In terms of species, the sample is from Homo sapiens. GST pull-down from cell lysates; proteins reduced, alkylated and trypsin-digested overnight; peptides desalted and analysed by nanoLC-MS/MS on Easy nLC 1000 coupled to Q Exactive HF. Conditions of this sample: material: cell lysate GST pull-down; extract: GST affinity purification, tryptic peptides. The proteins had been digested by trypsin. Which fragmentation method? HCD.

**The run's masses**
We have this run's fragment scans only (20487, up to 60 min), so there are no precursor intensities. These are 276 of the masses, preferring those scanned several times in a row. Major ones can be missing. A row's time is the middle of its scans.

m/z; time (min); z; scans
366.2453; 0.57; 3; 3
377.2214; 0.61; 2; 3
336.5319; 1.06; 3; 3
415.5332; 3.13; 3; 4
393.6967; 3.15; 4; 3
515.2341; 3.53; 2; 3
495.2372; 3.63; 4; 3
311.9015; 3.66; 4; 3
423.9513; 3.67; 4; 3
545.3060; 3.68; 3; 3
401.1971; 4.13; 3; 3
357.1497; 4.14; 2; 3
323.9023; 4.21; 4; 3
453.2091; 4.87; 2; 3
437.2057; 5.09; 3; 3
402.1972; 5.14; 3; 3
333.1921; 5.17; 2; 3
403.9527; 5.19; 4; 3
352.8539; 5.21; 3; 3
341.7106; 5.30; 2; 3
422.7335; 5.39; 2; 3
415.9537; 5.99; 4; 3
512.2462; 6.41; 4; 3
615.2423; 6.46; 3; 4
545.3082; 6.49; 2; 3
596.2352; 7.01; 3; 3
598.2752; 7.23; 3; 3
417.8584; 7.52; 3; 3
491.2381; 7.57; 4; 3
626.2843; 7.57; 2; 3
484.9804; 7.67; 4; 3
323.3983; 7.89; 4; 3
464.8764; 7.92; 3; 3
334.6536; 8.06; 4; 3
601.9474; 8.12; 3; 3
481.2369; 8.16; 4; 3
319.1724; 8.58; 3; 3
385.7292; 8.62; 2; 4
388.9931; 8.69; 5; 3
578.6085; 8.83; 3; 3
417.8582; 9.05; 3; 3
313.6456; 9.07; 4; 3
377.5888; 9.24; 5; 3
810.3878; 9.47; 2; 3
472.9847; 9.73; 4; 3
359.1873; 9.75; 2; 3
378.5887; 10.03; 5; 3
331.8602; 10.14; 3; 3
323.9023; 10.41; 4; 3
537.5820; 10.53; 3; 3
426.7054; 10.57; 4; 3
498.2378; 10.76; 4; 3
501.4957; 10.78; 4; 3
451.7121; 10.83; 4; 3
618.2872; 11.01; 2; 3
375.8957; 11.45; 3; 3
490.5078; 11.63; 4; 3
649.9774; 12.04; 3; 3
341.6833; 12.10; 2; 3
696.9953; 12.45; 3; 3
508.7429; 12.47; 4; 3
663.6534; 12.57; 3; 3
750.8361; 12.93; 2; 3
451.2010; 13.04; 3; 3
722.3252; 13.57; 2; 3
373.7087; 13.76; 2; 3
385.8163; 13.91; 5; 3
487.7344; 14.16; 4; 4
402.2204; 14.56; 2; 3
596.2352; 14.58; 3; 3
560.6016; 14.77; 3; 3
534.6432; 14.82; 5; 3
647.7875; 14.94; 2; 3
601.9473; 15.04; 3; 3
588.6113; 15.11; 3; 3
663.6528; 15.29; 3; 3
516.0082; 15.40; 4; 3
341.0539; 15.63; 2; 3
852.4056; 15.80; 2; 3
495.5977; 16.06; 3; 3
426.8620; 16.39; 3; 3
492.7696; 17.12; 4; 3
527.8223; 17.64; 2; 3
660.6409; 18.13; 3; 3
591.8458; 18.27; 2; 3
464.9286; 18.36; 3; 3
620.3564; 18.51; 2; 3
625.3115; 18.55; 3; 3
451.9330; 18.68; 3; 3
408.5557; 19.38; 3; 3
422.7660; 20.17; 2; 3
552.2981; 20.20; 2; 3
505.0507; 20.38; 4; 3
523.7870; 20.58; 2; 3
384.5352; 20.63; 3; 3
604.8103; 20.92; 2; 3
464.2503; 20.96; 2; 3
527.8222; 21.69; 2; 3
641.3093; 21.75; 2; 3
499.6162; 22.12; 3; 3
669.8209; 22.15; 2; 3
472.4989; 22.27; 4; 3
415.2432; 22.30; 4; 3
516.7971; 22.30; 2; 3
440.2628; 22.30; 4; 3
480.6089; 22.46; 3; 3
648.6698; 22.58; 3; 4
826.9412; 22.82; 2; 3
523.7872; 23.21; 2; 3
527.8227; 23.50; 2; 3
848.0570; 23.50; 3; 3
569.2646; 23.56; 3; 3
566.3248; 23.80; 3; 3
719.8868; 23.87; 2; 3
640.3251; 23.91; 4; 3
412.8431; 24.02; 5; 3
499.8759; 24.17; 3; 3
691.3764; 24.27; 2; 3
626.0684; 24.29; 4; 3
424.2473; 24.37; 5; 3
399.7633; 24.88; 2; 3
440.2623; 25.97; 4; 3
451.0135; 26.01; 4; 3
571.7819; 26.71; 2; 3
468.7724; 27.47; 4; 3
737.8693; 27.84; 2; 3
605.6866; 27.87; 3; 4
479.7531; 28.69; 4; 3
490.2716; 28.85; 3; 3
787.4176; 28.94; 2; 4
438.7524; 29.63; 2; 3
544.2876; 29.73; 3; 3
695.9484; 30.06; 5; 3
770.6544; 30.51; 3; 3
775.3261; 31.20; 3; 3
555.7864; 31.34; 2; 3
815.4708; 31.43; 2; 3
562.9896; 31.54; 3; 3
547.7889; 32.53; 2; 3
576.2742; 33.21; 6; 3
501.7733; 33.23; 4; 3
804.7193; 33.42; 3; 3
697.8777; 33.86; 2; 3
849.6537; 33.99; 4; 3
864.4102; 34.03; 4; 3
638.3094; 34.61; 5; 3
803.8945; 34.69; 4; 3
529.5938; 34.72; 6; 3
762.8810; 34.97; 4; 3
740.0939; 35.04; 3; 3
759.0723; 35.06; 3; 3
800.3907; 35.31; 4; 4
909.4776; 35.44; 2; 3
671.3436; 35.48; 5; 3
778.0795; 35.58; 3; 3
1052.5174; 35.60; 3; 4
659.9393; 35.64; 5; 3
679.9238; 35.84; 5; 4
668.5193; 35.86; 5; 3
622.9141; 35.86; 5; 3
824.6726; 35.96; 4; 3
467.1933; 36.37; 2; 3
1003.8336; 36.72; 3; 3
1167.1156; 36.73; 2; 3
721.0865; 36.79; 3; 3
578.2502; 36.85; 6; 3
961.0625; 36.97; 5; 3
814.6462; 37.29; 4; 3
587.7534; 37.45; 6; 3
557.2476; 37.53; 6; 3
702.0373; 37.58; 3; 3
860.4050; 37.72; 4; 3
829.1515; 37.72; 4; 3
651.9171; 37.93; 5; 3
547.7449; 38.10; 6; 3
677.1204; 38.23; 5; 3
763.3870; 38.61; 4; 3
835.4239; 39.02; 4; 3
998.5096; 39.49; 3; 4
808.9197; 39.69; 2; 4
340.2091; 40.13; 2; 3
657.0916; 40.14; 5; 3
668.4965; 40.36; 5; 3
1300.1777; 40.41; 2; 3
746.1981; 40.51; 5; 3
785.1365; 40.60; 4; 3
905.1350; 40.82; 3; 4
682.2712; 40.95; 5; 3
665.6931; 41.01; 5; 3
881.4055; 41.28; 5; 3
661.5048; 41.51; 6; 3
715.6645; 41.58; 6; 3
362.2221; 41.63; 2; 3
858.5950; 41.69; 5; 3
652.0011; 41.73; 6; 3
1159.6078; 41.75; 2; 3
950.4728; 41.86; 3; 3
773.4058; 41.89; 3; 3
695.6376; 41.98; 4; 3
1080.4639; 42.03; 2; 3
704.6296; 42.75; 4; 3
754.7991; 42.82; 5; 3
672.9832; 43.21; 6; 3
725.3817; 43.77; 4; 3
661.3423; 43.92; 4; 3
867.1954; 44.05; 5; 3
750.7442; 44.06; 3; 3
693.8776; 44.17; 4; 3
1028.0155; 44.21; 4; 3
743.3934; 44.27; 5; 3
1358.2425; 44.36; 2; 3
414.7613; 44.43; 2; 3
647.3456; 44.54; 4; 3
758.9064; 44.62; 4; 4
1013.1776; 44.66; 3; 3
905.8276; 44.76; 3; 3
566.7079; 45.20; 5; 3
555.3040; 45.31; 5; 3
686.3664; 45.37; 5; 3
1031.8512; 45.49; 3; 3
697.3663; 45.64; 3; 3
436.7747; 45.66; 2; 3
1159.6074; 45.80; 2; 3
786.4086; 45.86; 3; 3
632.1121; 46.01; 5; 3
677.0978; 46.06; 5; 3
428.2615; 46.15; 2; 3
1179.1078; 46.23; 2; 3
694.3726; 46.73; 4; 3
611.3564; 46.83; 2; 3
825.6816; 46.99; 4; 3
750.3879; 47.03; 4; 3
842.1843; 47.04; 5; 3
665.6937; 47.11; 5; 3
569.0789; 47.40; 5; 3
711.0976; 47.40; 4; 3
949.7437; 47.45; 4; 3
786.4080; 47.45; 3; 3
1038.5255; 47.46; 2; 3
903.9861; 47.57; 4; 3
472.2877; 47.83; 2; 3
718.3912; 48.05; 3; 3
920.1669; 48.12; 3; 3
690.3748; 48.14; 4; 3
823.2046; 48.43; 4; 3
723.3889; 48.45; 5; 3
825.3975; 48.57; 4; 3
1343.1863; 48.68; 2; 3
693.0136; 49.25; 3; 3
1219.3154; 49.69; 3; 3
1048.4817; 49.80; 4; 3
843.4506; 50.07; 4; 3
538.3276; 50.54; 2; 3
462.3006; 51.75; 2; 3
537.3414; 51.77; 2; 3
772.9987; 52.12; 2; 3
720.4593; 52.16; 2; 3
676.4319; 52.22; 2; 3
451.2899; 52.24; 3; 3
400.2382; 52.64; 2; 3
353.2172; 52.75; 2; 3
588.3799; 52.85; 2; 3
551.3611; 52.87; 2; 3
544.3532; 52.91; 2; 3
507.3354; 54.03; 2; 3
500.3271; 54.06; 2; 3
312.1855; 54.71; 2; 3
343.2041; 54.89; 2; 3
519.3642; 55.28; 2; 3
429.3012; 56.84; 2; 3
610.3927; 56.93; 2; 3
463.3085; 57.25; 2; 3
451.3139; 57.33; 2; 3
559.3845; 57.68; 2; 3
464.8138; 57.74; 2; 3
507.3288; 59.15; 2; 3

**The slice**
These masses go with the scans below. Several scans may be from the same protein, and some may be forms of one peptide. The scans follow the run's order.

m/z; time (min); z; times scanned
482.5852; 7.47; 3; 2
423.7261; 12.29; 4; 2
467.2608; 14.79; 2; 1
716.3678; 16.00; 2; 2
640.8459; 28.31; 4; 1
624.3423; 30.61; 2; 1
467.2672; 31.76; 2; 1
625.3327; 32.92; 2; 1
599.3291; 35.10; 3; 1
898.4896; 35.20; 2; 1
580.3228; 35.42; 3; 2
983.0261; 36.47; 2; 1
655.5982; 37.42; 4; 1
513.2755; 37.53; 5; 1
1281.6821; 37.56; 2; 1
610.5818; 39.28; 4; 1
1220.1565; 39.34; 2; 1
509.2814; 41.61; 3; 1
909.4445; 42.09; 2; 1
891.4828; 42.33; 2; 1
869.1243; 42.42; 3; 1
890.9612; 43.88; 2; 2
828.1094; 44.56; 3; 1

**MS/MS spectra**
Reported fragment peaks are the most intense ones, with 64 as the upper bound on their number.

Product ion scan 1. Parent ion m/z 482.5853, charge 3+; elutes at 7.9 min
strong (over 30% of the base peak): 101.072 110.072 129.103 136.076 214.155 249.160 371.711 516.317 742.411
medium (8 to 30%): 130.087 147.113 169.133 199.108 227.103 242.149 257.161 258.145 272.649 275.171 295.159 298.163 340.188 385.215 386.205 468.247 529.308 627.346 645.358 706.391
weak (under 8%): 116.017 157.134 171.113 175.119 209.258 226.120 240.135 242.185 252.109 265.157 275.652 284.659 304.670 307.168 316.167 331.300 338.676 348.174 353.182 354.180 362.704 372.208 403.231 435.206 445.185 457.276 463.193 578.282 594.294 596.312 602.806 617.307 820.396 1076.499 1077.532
Best match: (cam)-ALKSC(cam)SPELQQK, 0.75
Source protein: Carbonyl reductase [NADPH] 1 (CBR1, P16152), if the peptide is right
Matched peaks:
147.113,y1
275.171,y2
403.231,y3
516.317,y4
645.358,y5
742.411,y6
371.711,y6++
1076.499,y9
602.806,y10++
242.149,b2
457.276,b4
617.307,b5
129.103,y1-H2O
130.087,y1-NH3
257.161,y2-H2O
258.145,y2-NH3
386.205,y3-NH3
627.346,y5-H2O
362.704,y6-H2O++
594.294,y10-NH3++
101.072,a1
214.155,a2
199.108,internal-PE-CO
227.103,internal-PE
242.185,internal-LK
340.188,internal-PEL
468.247,internal-PELQ

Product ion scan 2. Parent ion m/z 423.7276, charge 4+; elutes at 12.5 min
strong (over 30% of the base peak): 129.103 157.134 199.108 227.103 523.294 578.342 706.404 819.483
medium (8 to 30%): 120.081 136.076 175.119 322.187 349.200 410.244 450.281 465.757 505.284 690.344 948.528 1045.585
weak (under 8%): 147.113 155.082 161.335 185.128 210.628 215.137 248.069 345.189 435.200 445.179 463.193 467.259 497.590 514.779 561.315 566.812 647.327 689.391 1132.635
Best match: ALKSC(cam)SPELQQKFR, 0.99
Source protein: Carbonyl reductase [NADPH] 1 (CBR1, P16152)
Matched peaks:
175.119,y1
322.187,y2
450.281,y3
578.342,y4
706.404,y5
819.483,y6
410.244,y6++
948.528,y7
1045.585,y8
523.294,y8++
349.200,y8+++
566.812,y9++
690.344,y11++
185.128,b2
647.327,b6
561.315,y4-NH3
345.189,y5-NH3++
465.757,y7-H2O++
514.779,y8-NH3++
157.134,a2
199.108,internal-PE-CO
227.103,internal-PE
248.069,internal-SC(cam)
120.081,Imm-F

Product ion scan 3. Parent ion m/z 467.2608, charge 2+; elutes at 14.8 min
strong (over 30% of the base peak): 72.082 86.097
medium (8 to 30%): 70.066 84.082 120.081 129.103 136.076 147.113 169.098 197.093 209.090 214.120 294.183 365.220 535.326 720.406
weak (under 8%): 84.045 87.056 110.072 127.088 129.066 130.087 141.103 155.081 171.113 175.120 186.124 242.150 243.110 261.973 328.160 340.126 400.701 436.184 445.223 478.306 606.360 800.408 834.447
Best match: VNNAGIAFK, 0.99
Source protein: Carbonyl reductase [NADPH] 1 (CBR1, P16152)
Matched peaks:
147.113,y1
294.183,y2
365.220,y3
478.306,y4
535.326,y5
606.360,y6
720.406,y7
834.447,y8
214.120,b2
328.160,b3
129.103,y1-H2O
130.087,y1-NH3
197.093,b2-NH3
186.124,a2
129.066,internal-AG
171.113,internal-GI
242.150,internal-AGI
243.110,internal-NAG
72.082,Imm-V
84.082,Imm-K-NH3
86.097,Imm-L/I
87.056,Imm-N
120.081,Imm-F

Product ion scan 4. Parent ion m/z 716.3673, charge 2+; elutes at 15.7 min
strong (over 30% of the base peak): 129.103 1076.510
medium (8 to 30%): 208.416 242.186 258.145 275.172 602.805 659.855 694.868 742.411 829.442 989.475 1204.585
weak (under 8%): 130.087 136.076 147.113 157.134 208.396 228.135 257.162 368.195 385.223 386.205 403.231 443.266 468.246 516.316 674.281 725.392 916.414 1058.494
Best match: (carb)-ALKSC(cam)SPELQQK, 0.90
Source protein: Carbonyl reductase [NADPH] 1 (CBR1, P16152)
Matched peaks:
147.113,y1
275.172,y2
403.231,y3
516.316,y4
742.411,y6
829.442,y7
989.475,y8
1076.510,y9
602.805,y10++
228.135,b2
443.266,b4
916.414,b8
129.103,y1-H2O
130.087,y1-NH3
257.162,y2-H2O
258.145,y2-NH3
385.223,y3-H2O
386.205,y3-NH3
725.392,y6-NH3
1058.494,y9-H2O
242.186,internal-LK
468.246,internal-PELQ

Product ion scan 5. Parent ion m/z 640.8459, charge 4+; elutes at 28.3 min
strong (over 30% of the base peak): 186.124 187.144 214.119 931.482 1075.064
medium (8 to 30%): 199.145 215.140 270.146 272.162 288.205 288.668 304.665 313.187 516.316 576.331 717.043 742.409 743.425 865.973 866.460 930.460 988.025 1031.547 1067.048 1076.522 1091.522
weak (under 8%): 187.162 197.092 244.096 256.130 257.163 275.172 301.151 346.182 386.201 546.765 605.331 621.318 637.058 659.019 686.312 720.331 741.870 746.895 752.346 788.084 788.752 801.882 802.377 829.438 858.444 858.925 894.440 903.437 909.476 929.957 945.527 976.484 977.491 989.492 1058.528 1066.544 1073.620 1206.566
Compared with scan 4, this peptide measures about 1128.63 Da heavier. Recurring here: that scan's y2, y4, y6, y7 and y9.
Best match: VVNVSSIMSVRALKSC(cam)SPELQQK, 0.99
Source protein: Carbonyl reductase [NADPH] 1 (CBR1, P16152)
Matched peaks:
275.172,y2
516.316,y4
742.409,y6
829.438,y7
1076.522,y9
865.973,y15++
931.482,y16++
621.318,y16+++
988.025,y17++
659.019,y17+++
1031.547,y18++
1075.064,y19++
717.043,y19+++
788.084,y21+++
199.145,b2
313.187,b3
866.460,b16++
257.163,y2-H2O
386.201,y3-NH3
1066.544,y19-NH3++
301.151,internal-NVS
1067.048,y19-NH3++ M+1

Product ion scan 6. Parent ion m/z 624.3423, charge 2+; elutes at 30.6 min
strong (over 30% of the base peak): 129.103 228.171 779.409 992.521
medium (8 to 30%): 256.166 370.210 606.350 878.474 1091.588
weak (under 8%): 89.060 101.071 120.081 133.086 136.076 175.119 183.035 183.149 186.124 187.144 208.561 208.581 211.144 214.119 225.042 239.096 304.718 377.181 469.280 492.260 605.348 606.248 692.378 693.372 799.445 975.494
Best match: (cam)-VVNVSSIMSVR, 0.80
Source protein: Carbonyl reductase [NADPH] 1 (CBR1, P16152), if the peptide is right
Matched peaks:
175.119,y1
492.260,y4
605.348,y5
692.378,y6
779.409,y7
878.474,y8
992.521,y9
1091.588,y10
256.166,b2
370.210,b3
469.280,b4
975.494,y9-NH3
129.103,a1
228.171,a2
186.124,internal-VN-CO
214.119,internal-VN

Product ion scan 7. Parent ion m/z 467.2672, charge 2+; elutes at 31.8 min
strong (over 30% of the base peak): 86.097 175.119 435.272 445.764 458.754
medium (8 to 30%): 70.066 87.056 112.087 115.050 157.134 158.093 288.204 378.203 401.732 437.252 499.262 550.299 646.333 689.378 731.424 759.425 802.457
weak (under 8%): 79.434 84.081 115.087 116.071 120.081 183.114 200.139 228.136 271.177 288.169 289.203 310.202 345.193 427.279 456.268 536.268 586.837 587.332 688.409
Best match: (carb)-ALRDFLR, 0.85
Source protein: Carbonyl reductase [NADPH] 1 (CBR1, P16152) (or a close relative)
Matched peaks:
175.119,y1
288.204,y2
435.272,y3
550.299,y4
115.050,b1
228.136,b2
499.262,b4
646.333,b5
759.425,b6
158.093,y1-NH3
271.177,y2-NH3
689.378,y5-NH3
345.193,y5-NH3++
802.457,y6-NH3
401.732,y6-NH3++
87.056,a1
200.139,a2
731.424,a6
458.754,p-NH3++
86.097,Imm-L/I
112.087,Imm-R-NH3
120.081,Imm-F

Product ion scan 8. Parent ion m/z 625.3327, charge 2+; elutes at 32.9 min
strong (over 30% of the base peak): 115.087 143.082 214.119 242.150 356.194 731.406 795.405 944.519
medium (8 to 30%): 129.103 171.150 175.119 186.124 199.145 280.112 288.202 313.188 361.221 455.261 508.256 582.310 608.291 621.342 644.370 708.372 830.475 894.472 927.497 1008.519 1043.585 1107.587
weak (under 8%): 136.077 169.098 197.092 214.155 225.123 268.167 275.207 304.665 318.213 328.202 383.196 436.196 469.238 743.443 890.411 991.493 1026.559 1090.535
Best match: (carb)-VVNVSSIM(ox)SVR, 0.90
Source protein: Carbonyl reductase [NADPH] 1 (CBR1, P16152)
Matched peaks:
175.119,y1
361.221,y3
508.256,y4
621.342,y5
708.372,y6
795.405,y7
894.472,y8
1008.519,y9
1107.587,y10
143.082,b1
242.150,b2
356.194,b3
455.261,b4
644.370,y6-CH4SO
731.406,y7-CH4SO
830.475,y8-CH4SO
944.519,y9-CH4SO
991.493,y9-NH3
1043.585,y10-CH4SO
115.087,a1
214.155,a2
328.202,a3
186.124,internal-VN-CO
214.119,internal-VN
313.188,internal-VNV

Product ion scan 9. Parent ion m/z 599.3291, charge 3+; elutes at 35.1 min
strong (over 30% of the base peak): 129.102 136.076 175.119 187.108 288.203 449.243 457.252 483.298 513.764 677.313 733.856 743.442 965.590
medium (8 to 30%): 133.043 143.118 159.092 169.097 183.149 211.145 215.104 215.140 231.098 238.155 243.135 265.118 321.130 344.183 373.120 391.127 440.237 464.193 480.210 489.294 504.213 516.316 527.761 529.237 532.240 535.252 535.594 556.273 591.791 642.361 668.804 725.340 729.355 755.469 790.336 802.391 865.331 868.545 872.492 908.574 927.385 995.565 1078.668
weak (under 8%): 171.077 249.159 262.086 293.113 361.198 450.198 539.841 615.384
Best match: DVC(cam)TELLPLIK(cam)PQGR, 0.75
Source protein: Carbonyl reductase [NADPH] 1 (CBR1, P16152), if the peptide is right
Matched peaks:
175.119,y1
457.252,y4
868.545,y7
965.590,y8
483.298,y8++
1078.668,y9
539.841,y9++
215.104,b2
187.108,a2
344.183,internal-TEL
373.120,internal-C(cam)TE-H2O
391.127,internal-C(cam)TE
504.213,internal-C(cam)TEL
133.043,Imm-C(cam)

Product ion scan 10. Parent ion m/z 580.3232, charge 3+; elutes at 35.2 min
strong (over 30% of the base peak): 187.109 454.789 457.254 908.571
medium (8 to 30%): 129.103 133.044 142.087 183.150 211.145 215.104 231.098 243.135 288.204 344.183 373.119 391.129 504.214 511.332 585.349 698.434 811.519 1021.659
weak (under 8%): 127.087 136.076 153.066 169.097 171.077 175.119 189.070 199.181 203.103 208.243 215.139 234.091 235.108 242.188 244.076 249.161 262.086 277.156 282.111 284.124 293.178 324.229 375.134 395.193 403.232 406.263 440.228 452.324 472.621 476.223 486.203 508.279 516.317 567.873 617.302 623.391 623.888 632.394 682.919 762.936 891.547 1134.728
Best match: DVC(cam)TELLPLIKPQGR, 0.99
Source protein: Carbonyl reductase [NADPH] 1 (CBR1, P16152)
Matched peaks:
175.119,y1
457.254,y4
585.349,y5
293.178,y5++
698.434,y6
811.519,y7
406.263,y7++
908.571,y8
454.789,y8++
1021.659,y9
511.332,y9++
567.873,y10++
632.394,y11++
682.919,y12++
762.936,y13++
215.104,b2
375.134,b3
440.228,y4-NH3
891.547,y8-NH3
623.391,y11-H2O++
623.888,y11-NH3++
187.109,a2
183.150,internal-LP-CO
203.103,internal-TE-CO
211.145,internal-LP
215.139,internal-EL-CO
231.098,internal-TE
234.091,internal-C(cam)T-CO
242.188,internal-IK
243.135,internal-EL
244.076,internal-C(cam)T-H2O
262.086,internal-C(cam)T
324.229,internal-LLP
344.183,internal-TEL
373.119,internal-C(cam)TE-H2O
391.129,internal-C(cam)TE
452.324,internal-PLIK
504.214,internal-C(cam)TEL
133.044,Imm-C(cam)

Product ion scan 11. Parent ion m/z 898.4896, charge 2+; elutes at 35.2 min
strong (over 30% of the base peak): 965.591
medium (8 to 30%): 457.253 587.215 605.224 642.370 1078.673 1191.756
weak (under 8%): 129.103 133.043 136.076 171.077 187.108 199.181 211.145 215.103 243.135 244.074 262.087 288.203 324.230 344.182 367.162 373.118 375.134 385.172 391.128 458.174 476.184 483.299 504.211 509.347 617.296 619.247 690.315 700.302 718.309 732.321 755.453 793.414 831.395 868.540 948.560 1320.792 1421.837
Relative to scan 10, this peptide measures about 57.02 Da heavier. Shared peaks include that scan's b2, b3 and y4. Shifted by that mass, divided by the ion's charge: scan 10's y5 to 642.370, y6 to 755.453, y7 to 868.540, y8 to 965.591, y8++ to 483.299.
Best match: DVC(cam)TELLPLIK(cam)PQGR, 0.90
Source protein: Carbonyl reductase [NADPH] 1 (CBR1, P16152)
Matched peaks:
457.253,y4
642.370,y5
755.453,y6
868.540,y7
965.591,y8
483.299,y8++
1078.673,y9
1191.756,y10
1320.792,y11
215.103,b2
375.134,b3
476.184,b4
605.224,b5
718.309,b6
831.395,b7
948.560,y8-NH3
458.174,b4-H2O
587.215,b5-H2O
700.302,b6-H2O
187.108,a2
690.315,a6
211.145,internal-LP
243.135,internal-EL
244.074,internal-C(cam)T-H2O
262.087,internal-C(cam)T
324.230,internal-LLP
344.182,internal-TEL
373.118,internal-C(cam)TE-H2O
391.128,internal-C(cam)TE
504.211,internal-C(cam)TEL
509.347,internal-PLIK(cam)
133.043,Imm-C(cam)

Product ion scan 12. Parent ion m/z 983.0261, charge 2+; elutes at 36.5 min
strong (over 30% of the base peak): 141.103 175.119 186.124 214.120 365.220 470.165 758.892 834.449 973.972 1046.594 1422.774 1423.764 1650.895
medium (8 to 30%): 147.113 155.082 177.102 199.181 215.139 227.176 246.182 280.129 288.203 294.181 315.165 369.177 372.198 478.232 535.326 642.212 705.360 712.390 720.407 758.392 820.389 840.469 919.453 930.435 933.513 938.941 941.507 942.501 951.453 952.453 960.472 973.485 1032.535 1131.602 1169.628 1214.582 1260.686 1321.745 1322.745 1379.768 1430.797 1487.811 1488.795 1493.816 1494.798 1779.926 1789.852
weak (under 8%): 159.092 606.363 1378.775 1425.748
Compared with scan 3, this peptide measures about 1031.53 Da heavier. Recurring here: scan 3's y1, y2, y3, y5, y6, y7 and y8.
Best match: (cam)-KEYGGLDVLVNNAGIAFK, 0.55; else K(cam)EYGGLDVLVNNAGIAFK, 0.35
Source protein: Carbonyl reductase [NADPH] 1 (CBR1, P16152)
Matched peaks for the first candidate:
147.113,y1
294.181,y2
365.220,y3
535.326,y5
606.363,y6
720.407,y7
834.449,y8
933.513,y9
1046.594,y10
1260.686,y12
1430.797,y14
1487.811,y15
1650.895,y16
1779.926,y17
186.124,b1
315.165,b2
478.232,b3
705.360,b6
820.389,b7
919.453,b8
1032.535,b9
1131.602,b10

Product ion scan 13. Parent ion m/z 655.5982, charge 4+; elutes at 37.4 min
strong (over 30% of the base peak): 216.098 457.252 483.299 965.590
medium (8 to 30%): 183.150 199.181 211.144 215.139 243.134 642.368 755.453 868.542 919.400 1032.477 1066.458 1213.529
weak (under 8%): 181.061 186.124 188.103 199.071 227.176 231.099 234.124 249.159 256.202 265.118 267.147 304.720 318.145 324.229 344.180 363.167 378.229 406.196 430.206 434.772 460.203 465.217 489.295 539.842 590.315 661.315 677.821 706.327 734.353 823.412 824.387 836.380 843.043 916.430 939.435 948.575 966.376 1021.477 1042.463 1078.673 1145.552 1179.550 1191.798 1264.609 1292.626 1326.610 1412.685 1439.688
Best match: TNFFGTRDVC(cam)TELLPLIK(cam)PQGR, 0.40
Source protein: Carbonyl reductase [NADPH] 1 (CBR1, P16152), if the peptide is right
Matched peaks:
457.252,y4
642.368,y5
755.453,y6
378.229,y6++
868.542,y7
434.772,y7++
965.590,y8
483.299,y8++
1078.673,y9
539.842,y9++
216.098,b2
363.167,b3
939.435,b8
199.071,b2-NH3
1021.477,b9-NH3
188.103,a2
183.150,internal-LP-CO
199.181,internal-LL-CO
211.144,internal-LP
215.139,internal-EL-CO
227.176,internal-LL
231.099,internal-TE
243.134,internal-EL
324.229,internal-LLP
344.180,internal-TEL
430.206,internal-GTRD

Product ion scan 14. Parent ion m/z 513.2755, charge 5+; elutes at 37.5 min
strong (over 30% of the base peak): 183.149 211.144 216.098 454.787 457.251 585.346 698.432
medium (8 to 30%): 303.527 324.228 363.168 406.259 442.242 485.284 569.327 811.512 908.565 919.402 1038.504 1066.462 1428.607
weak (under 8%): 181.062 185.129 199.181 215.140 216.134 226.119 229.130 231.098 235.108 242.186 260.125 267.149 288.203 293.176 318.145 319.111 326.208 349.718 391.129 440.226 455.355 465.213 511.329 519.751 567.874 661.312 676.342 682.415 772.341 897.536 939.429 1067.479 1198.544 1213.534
Compared with scan 10, this peptide measures about 823.39 Da heavier. Recurring here: scan 10's y5++, y6, y7, y7++, y8, y8++, y9++ and y10++. Shifted by that mass: that scan's b2 to 1038.504 (b9 here), b3 to 1198.544 (b10 here).
Best match: TNFFGTRDVC(cam)TELLPLIKPQGR, 0.99
Source protein: Carbonyl reductase [NADPH] 1 (CBR1, P16152)
Matched peaks:
457.251,y4
229.130,y4++
585.346,y5
293.176,y5++
698.432,y6
349.718,y6++
811.512,y7
406.259,y7++
908.565,y8
454.787,y8++
303.527,y8+++
511.329,y9++
567.874,y10++
216.098,b2
363.168,b3
939.429,b8
1038.504,b9
519.751,b9++
1198.544,b10
1428.607,b12
440.226,y4-NH3
183.149,internal-LP-CO
211.144,internal-LP
226.119,internal-PQ
231.098,internal-TE
242.186,internal-IK
324.228,internal-LLP
391.129,internal-C(cam)TE

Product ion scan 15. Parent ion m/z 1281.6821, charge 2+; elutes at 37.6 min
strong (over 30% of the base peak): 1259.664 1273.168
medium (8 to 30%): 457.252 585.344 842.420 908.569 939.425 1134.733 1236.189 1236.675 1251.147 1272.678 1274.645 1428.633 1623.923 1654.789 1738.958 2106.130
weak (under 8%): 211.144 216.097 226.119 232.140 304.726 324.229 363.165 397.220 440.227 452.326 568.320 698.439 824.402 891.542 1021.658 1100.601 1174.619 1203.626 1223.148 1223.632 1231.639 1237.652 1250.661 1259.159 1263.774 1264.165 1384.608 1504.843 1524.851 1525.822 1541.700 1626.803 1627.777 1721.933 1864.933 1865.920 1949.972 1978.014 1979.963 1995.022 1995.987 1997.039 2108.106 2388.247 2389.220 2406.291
Same neutral mass as scan 14, in a different charge state and at about the same time. The peaks in common include that scan's b2, b3, b8, b12, y4, y5, y6 and y8.
Best match: TNFFGTRDVC(cam)TELLPLIKPQGR, 0.99
Source protein: Carbonyl reductase [NADPH] 1 (CBR1, P16152)
Matched peaks:
232.140,y2
457.252,y4
585.344,y5
698.439,y6
908.569,y8
1021.658,y9
1134.733,y10
1263.774,y11
1524.851,y13
1623.923,y14
1738.958,y15
1100.601,y19++
216.097,b2
363.165,b3
824.402,b7
939.425,b8
1428.633,b12
1541.700,b13
1654.789,b14
1864.933,b16
1978.014,b17
2106.130,b18
2388.247,b21
440.227,y4-NH3
568.320,y5-NH3
891.542,y8-NH3
1721.933,y15-NH3
1626.803,a14
1272.678,p-H2O++
1273.168,p-NH3++
211.144,internal-LP
226.119,internal-PQ
324.229,internal-LLP
452.326,internal-PLIK

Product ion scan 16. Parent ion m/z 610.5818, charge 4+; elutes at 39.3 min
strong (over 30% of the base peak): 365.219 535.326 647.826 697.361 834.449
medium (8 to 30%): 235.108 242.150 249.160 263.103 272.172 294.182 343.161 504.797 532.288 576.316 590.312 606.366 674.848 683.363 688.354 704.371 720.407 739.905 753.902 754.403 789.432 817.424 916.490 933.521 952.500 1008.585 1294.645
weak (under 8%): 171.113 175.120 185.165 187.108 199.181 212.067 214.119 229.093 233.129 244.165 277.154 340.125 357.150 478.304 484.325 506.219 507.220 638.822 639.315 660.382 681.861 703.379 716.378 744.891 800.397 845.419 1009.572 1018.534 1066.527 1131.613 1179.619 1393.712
Relative to scan 3, the neutral mass is about 1505.79 Da heavier. Shared peaks include scan 3's y2, y3, y4, y5, y6, y7 and y8.
Best match: DFLRKEYGGLDVLVNNAGIAFK, 0.99
Source protein: Carbonyl reductase [NADPH] 1 (CBR1, P16152)
Matched peaks:
294.182,y2
365.219,y3
478.304,y4
535.326,y5
606.366,y6
720.407,y7
834.449,y8
933.521,y9
263.103,b2
532.288,b4
660.382,b5
789.432,b6
1066.527,b9
1179.619,b10
590.312,b10++
1294.645,b11
647.826,b11++
1393.712,b12
697.361,b12++
753.902,b13++
277.154,y2-NH3
703.379,y7-NH3
817.424,y8-NH3
916.490,y9-NH3
638.822,b11-H2O++
639.315,b11-NH3++
688.354,b12-H2O++
744.891,b13-H2O++
235.108,a2
171.113,internal-GL
214.119,internal-VN
229.093,internal-NN
242.150,internal-AGI
343.161,internal-GGLD
357.150,internal-NNAG
754.403,b13++ M+1

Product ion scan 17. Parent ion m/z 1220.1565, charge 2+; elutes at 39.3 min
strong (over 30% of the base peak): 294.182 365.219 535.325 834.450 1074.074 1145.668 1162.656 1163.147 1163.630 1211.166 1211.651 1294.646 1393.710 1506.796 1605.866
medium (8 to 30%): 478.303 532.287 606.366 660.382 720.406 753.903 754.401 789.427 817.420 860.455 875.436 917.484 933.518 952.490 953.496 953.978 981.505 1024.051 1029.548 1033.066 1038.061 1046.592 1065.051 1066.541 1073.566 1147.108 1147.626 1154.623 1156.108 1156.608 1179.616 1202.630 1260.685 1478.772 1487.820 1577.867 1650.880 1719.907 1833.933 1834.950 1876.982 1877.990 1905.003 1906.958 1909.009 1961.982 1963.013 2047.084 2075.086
Same neutral mass as scan 16, in a different charge state and at about the same time. Shared peaks include that scan's y2, y3, y4, y5, y6, y7, y8 and y9.
Best match: DFLRKEYGGLDVLVNNAGIAFK, 0.99
Source protein: Carbonyl reductase [NADPH] 1 (CBR1, P16152)
Matched peaks:
294.182,y2
365.219,y3
478.303,y4
535.325,y5
606.366,y6
720.406,y7
834.450,y8
933.518,y9
1046.592,y10
1145.668,y11
1260.685,y12
1487.820,y15
1650.880,y16
1162.656,y21++
532.287,b4
660.382,b5
789.427,b6
952.490,b7
1066.541,b9
1179.616,b10
1294.646,b11
1393.710,b12
1506.796,b13
753.903,b13++
1605.866,b14
1719.907,b15
860.455,b15++
1833.933,b16
917.484,b16++
1905.003,b17
1961.982,b18
981.505,b18++
2075.086,b19
1038.061,b19++
1073.566,b20++
1147.108,b21++
817.420,y8-NH3
2047.084,y19-NH3
1024.051,y19-NH3++
1029.548,b19-NH3++
1065.051,b20-NH3++
1577.867,a14
1876.982,a17
1211.166,p-H2O++
1211.651,p-NH3++
754.401,b13++ M+1
1074.074,b20++ M+1
1163.147,y21++ M+1
1834.950,b16 M+1
1877.990,a17 M+1

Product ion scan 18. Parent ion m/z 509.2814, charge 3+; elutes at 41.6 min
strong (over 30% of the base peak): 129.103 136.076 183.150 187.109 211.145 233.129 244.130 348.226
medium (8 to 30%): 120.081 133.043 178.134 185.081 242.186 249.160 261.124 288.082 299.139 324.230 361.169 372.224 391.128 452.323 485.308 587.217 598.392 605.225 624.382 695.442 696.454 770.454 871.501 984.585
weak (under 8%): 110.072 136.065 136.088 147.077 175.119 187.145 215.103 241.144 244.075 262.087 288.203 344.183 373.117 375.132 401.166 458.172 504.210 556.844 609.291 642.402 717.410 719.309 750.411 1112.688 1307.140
Compared with scan 10, this peptide measures about 213.13 Da lighter. The peaks in common include that scan's b2 and b3. Moved by the same mass: scan 10's y4 to 244.130 (y2 here), y5 to 372.224 (y3 here), y6 to 485.308 (y4 here), y7 to 598.392 (y5 here), y8 to 695.442 (y6 here).
Best match: DVC(cam)TELLPLIKPQ, 0.99
Source protein: Carbonyl reductase [NADPH] 1 (CBR1, P16152)
Matched peaks:
147.077,y1
244.130,y2
372.224,y3
485.308,y4
598.392,y5
695.442,y6
348.226,y6++
215.103,b2
375.132,b3
605.225,b5
458.172,b4-H2O
587.217,b5-H2O
187.109,a2
324.230,internal-LLP
344.183,internal-TEL
373.117,internal-C(cam)TE-H2O
391.128,internal-C(cam)TE
452.323,internal-PLIK
504.210,internal-C(cam)TEL
133.043,Imm-C(cam)

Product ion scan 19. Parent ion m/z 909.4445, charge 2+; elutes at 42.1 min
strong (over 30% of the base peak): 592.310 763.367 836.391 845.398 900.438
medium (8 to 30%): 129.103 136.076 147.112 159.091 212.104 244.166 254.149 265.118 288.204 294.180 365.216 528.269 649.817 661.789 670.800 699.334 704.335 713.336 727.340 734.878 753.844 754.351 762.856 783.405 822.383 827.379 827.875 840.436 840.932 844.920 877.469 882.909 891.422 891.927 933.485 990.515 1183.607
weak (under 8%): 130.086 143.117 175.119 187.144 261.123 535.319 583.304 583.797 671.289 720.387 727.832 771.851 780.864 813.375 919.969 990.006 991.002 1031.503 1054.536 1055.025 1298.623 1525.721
Best match: no peptide assigned

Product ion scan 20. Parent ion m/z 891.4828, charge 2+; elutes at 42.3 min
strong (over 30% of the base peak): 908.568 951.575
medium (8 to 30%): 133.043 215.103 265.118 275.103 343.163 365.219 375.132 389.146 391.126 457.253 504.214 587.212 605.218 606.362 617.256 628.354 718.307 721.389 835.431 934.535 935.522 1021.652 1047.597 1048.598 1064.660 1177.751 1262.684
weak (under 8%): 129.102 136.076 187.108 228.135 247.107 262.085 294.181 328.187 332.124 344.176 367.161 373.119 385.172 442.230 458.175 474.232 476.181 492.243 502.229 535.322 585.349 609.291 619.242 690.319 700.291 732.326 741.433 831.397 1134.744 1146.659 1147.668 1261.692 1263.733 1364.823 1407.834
Against scan 11, this peptide measures about 14.01 Da lighter. Recurring here: that scan's b2, b3, b4, b5, b6, b7 and y4. Moved by the same mass: scan 11's y5 to 628.354, y6 to 741.433, y8 to 951.575, y9 to 1064.660, y10 to 1177.751.
Best match: DVC(cam)TELLPLIK(carb)PQGR, 0.90
Source protein: Carbonyl reductase [NADPH] 1 (CBR1, P16152)
Matched peaks:
457.253,y4
628.354,y5
741.433,y6
951.575,y8
1064.660,y9
1177.751,y10
1407.834,y12
215.103,b2
375.132,b3
476.181,b4
605.218,b5
718.307,b6
831.397,b7
934.535,y8-NH3
458.175,b4-H2O
587.212,b5-H2O
700.291,b6-H2O
187.108,a2
262.085,internal-C(cam)T
373.119,internal-C(cam)TE-H2O
391.126,internal-C(cam)TE
504.214,internal-C(cam)TEL
133.043,Imm-C(cam)

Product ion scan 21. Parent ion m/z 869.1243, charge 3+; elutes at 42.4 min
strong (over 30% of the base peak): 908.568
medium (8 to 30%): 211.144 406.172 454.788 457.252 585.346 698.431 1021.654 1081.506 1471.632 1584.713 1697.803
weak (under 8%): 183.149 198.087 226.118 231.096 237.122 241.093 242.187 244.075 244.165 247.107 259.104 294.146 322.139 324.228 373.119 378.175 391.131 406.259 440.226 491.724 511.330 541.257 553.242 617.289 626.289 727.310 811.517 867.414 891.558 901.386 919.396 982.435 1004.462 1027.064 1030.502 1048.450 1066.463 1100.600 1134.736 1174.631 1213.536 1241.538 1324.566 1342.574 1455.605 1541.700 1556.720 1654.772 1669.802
Compared with scan 15, the neutral mass is about 43.00 Da heavier. Shared peaks include that scan's y4, y5, y6, y8, y9, y10 and y19++. Shifted by that mass: scan 15's b2 to 259.104, b3 to 406.172, b7 to 867.414, b8 to 982.435, b12 to 1471.632.
Best match: (carb)-TNFFGTRDVC(cam)TELLPLIKPQGR, 0.90
Source protein: Carbonyl reductase [NADPH] 1 (CBR1, P16152)
Matched peaks:
457.252,y4
585.346,y5
698.431,y6
811.517,y7
406.259,y7++
908.568,y8
454.788,y8++
1021.654,y9
511.330,y9++
1134.736,y10
1027.064,y18++
1100.600,y19++
259.104,b2
406.172,b3
553.242,b4
867.414,b7
982.435,b8
491.724,b8++
1081.506,b9
541.257,b9++
1241.538,b10
1342.574,b11
1471.632,b12
1584.713,b13
1697.803,b14
440.226,y4-NH3
241.093,b2-H2O
1324.566,b11-H2O
727.310,b12-H2O++
378.175,a3
1213.536,a10
1556.720,a13
1669.802,a14
183.149,internal-LP-CO
211.144,internal-LP
226.118,internal-PQ
231.096,internal-TE
242.187,internal-IK
324.228,internal-LLP
373.119,internal-C(cam)TE-H2O
391.131,internal-C(cam)TE

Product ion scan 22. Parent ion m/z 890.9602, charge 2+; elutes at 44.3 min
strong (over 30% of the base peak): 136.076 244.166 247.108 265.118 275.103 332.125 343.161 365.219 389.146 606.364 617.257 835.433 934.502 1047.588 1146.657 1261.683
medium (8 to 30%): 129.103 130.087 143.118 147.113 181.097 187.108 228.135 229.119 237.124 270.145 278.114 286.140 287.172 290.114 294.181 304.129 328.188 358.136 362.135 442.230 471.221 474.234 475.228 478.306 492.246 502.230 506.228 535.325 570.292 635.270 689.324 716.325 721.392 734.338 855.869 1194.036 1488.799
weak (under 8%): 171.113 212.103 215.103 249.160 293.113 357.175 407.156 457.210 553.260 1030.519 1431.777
Compared with scan 16, this peptide measures about 658.39 Da lighter. Recurring here: that scan's y2, y3, y4, y5 and y6.
Best match: EYGGLDVLVNN(deam)AGIAFK, 0.98
Source protein: Carbonyl reductase [NADPH] 1 (CBR1, P16152)
Matched peaks:
147.113,y1
294.181,y2
365.219,y3
478.306,y4
535.325,y5
606.364,y6
721.392,y7
835.433,y8
934.502,y9
1047.588,y10
1146.657,y11
1261.683,y12
1431.777,y14
1488.799,y15
293.113,b2
407.156,b4
635.270,b6
734.338,b7
129.103,y1-H2O
130.087,y1-NH3
275.103,b2-H2O
332.125,b3-H2O
389.146,b4-H2O
502.230,b5-H2O
617.257,b6-H2O
716.325,b7-H2O
265.118,a2
143.118,internal-GL-CO
171.113,internal-GL
187.108,internal-DV-CO
215.103,internal-DV
228.135,internal-GGL
229.119,internal-LD
278.114,internal-YGG
286.140,internal-GLD
328.188,internal-LDV
343.161,internal-GGLD
357.175,internal-N(deam)AGI
358.136,internal-NN(deam)AG
442.230,internal-LVNN(deam)
136.076,Imm-Y

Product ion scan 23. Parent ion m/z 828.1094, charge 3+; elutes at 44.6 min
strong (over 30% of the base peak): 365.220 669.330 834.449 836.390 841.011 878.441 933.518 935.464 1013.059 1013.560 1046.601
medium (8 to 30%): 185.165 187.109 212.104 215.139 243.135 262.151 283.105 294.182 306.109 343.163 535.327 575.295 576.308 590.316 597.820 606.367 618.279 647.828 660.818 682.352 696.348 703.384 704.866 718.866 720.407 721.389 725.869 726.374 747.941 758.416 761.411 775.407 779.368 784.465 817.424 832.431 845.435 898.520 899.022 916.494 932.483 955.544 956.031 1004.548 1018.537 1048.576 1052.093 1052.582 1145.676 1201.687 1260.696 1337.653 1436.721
Relative to scan 17, this peptide measures about 43.01 Da heavier. The peaks in common include that scan's y5, y6, y7, y8, y9, y10, y11 and y12. Moved by the same mass: scan 17's b4 to 575.295, b5 to 703.384, b6 to 832.431, b11 to 1337.653, b12 to 1436.721.
Best match: (carb)-DFLRKEYGGLDVLVNNAGIAFK, 0.85
Source protein: Carbonyl reductase [NADPH] 1 (CBR1, P16152)
Matched peaks:
294.182,y2
365.220,y3
535.327,y5
606.367,y6
720.407,y7
834.449,y8
933.518,y9
1046.601,y10
1145.676,y11
1260.696,y12
306.109,b2
575.295,b4
703.384,b5
832.431,b6
1337.653,b11
669.330,b11++
1436.721,b12
718.866,b12++
775.407,b13++
817.424,y8-NH3
916.494,y9-NH3
660.818,b11-NH3++
343.163,internal-GGLD

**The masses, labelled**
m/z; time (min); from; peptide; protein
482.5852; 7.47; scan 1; (cam)-ALKSC(cam)SPELQQK (uncertain); CBR1, if the peptide is right
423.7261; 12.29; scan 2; ALKSC(cam)SPELQQKFR; CBR1
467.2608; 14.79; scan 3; VNNAGIAFK; CBR1
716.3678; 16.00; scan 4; (carb)-ALKSC(cam)SPELQQK; CBR1
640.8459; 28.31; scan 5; VVNVSSIMSVRALKSC(cam)SPELQQK; CBR1
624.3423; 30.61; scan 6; (cam)-VVNVSSIMSVR (uncertain); CBR1, if the peptide is right
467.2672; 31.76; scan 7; (carb)-ALRDFLR; CBR1 (or a close relative)
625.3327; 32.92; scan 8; (carb)-VVNVSSIM(ox)SVR; CBR1
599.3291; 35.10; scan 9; DVC(cam)TELLPLIK(cam)PQGR (uncertain); CBR1, if the peptide is right
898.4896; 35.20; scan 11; DVC(cam)TELLPLIK(cam)PQGR; CBR1
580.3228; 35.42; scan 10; DVC(cam)TELLPLIKPQGR; CBR1
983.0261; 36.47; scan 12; (cam)-KEYGGLDVLVNNAGIAFK (site uncertain); CBR1
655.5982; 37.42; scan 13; TNFFGTRDVC(cam)TELLPLIK(cam)PQGR (only a guess); CBR1, if the peptide is right
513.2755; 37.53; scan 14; TNFFGTRDVC(cam)TELLPLIKPQGR; CBR1
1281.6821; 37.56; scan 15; TNFFGTRDVC(cam)TELLPLIKPQGR; CBR1
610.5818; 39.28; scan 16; DFLRKEYGGLDVLVNNAGIAFK; CBR1
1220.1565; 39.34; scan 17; DFLRKEYGGLDVLVNNAGIAFK; CBR1
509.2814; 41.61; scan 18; DVC(cam)TELLPLIKPQ; CBR1
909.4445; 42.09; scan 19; no label; -
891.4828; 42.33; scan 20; DVC(cam)TELLPLIK(carb)PQGR; CBR1
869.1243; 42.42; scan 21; (carb)-TNFFGTRDVC(cam)TELLPLIKPQGR; CBR1
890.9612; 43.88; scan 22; EYGGLDVLVNN(deam)AGIAFK; CBR1
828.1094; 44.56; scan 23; (carb)-DFLRKEYGGLDVLVNNAGIAFK; CBR1

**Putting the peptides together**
- Scans 2, 3, 4, 5, 7, 8, 10, 11, 12, 14, 15, 16, 17, 18, 20, 21, 22 and 23: 12 peptides of Carbonyl reductase [NADPH] 1 (CBR1, P16152). These scans cover residues 72-96 and 113-159 of its 277 residues. 1 of the peptides could also come from a close relative. Scans 1, 6, 9 and 13 may belong here too.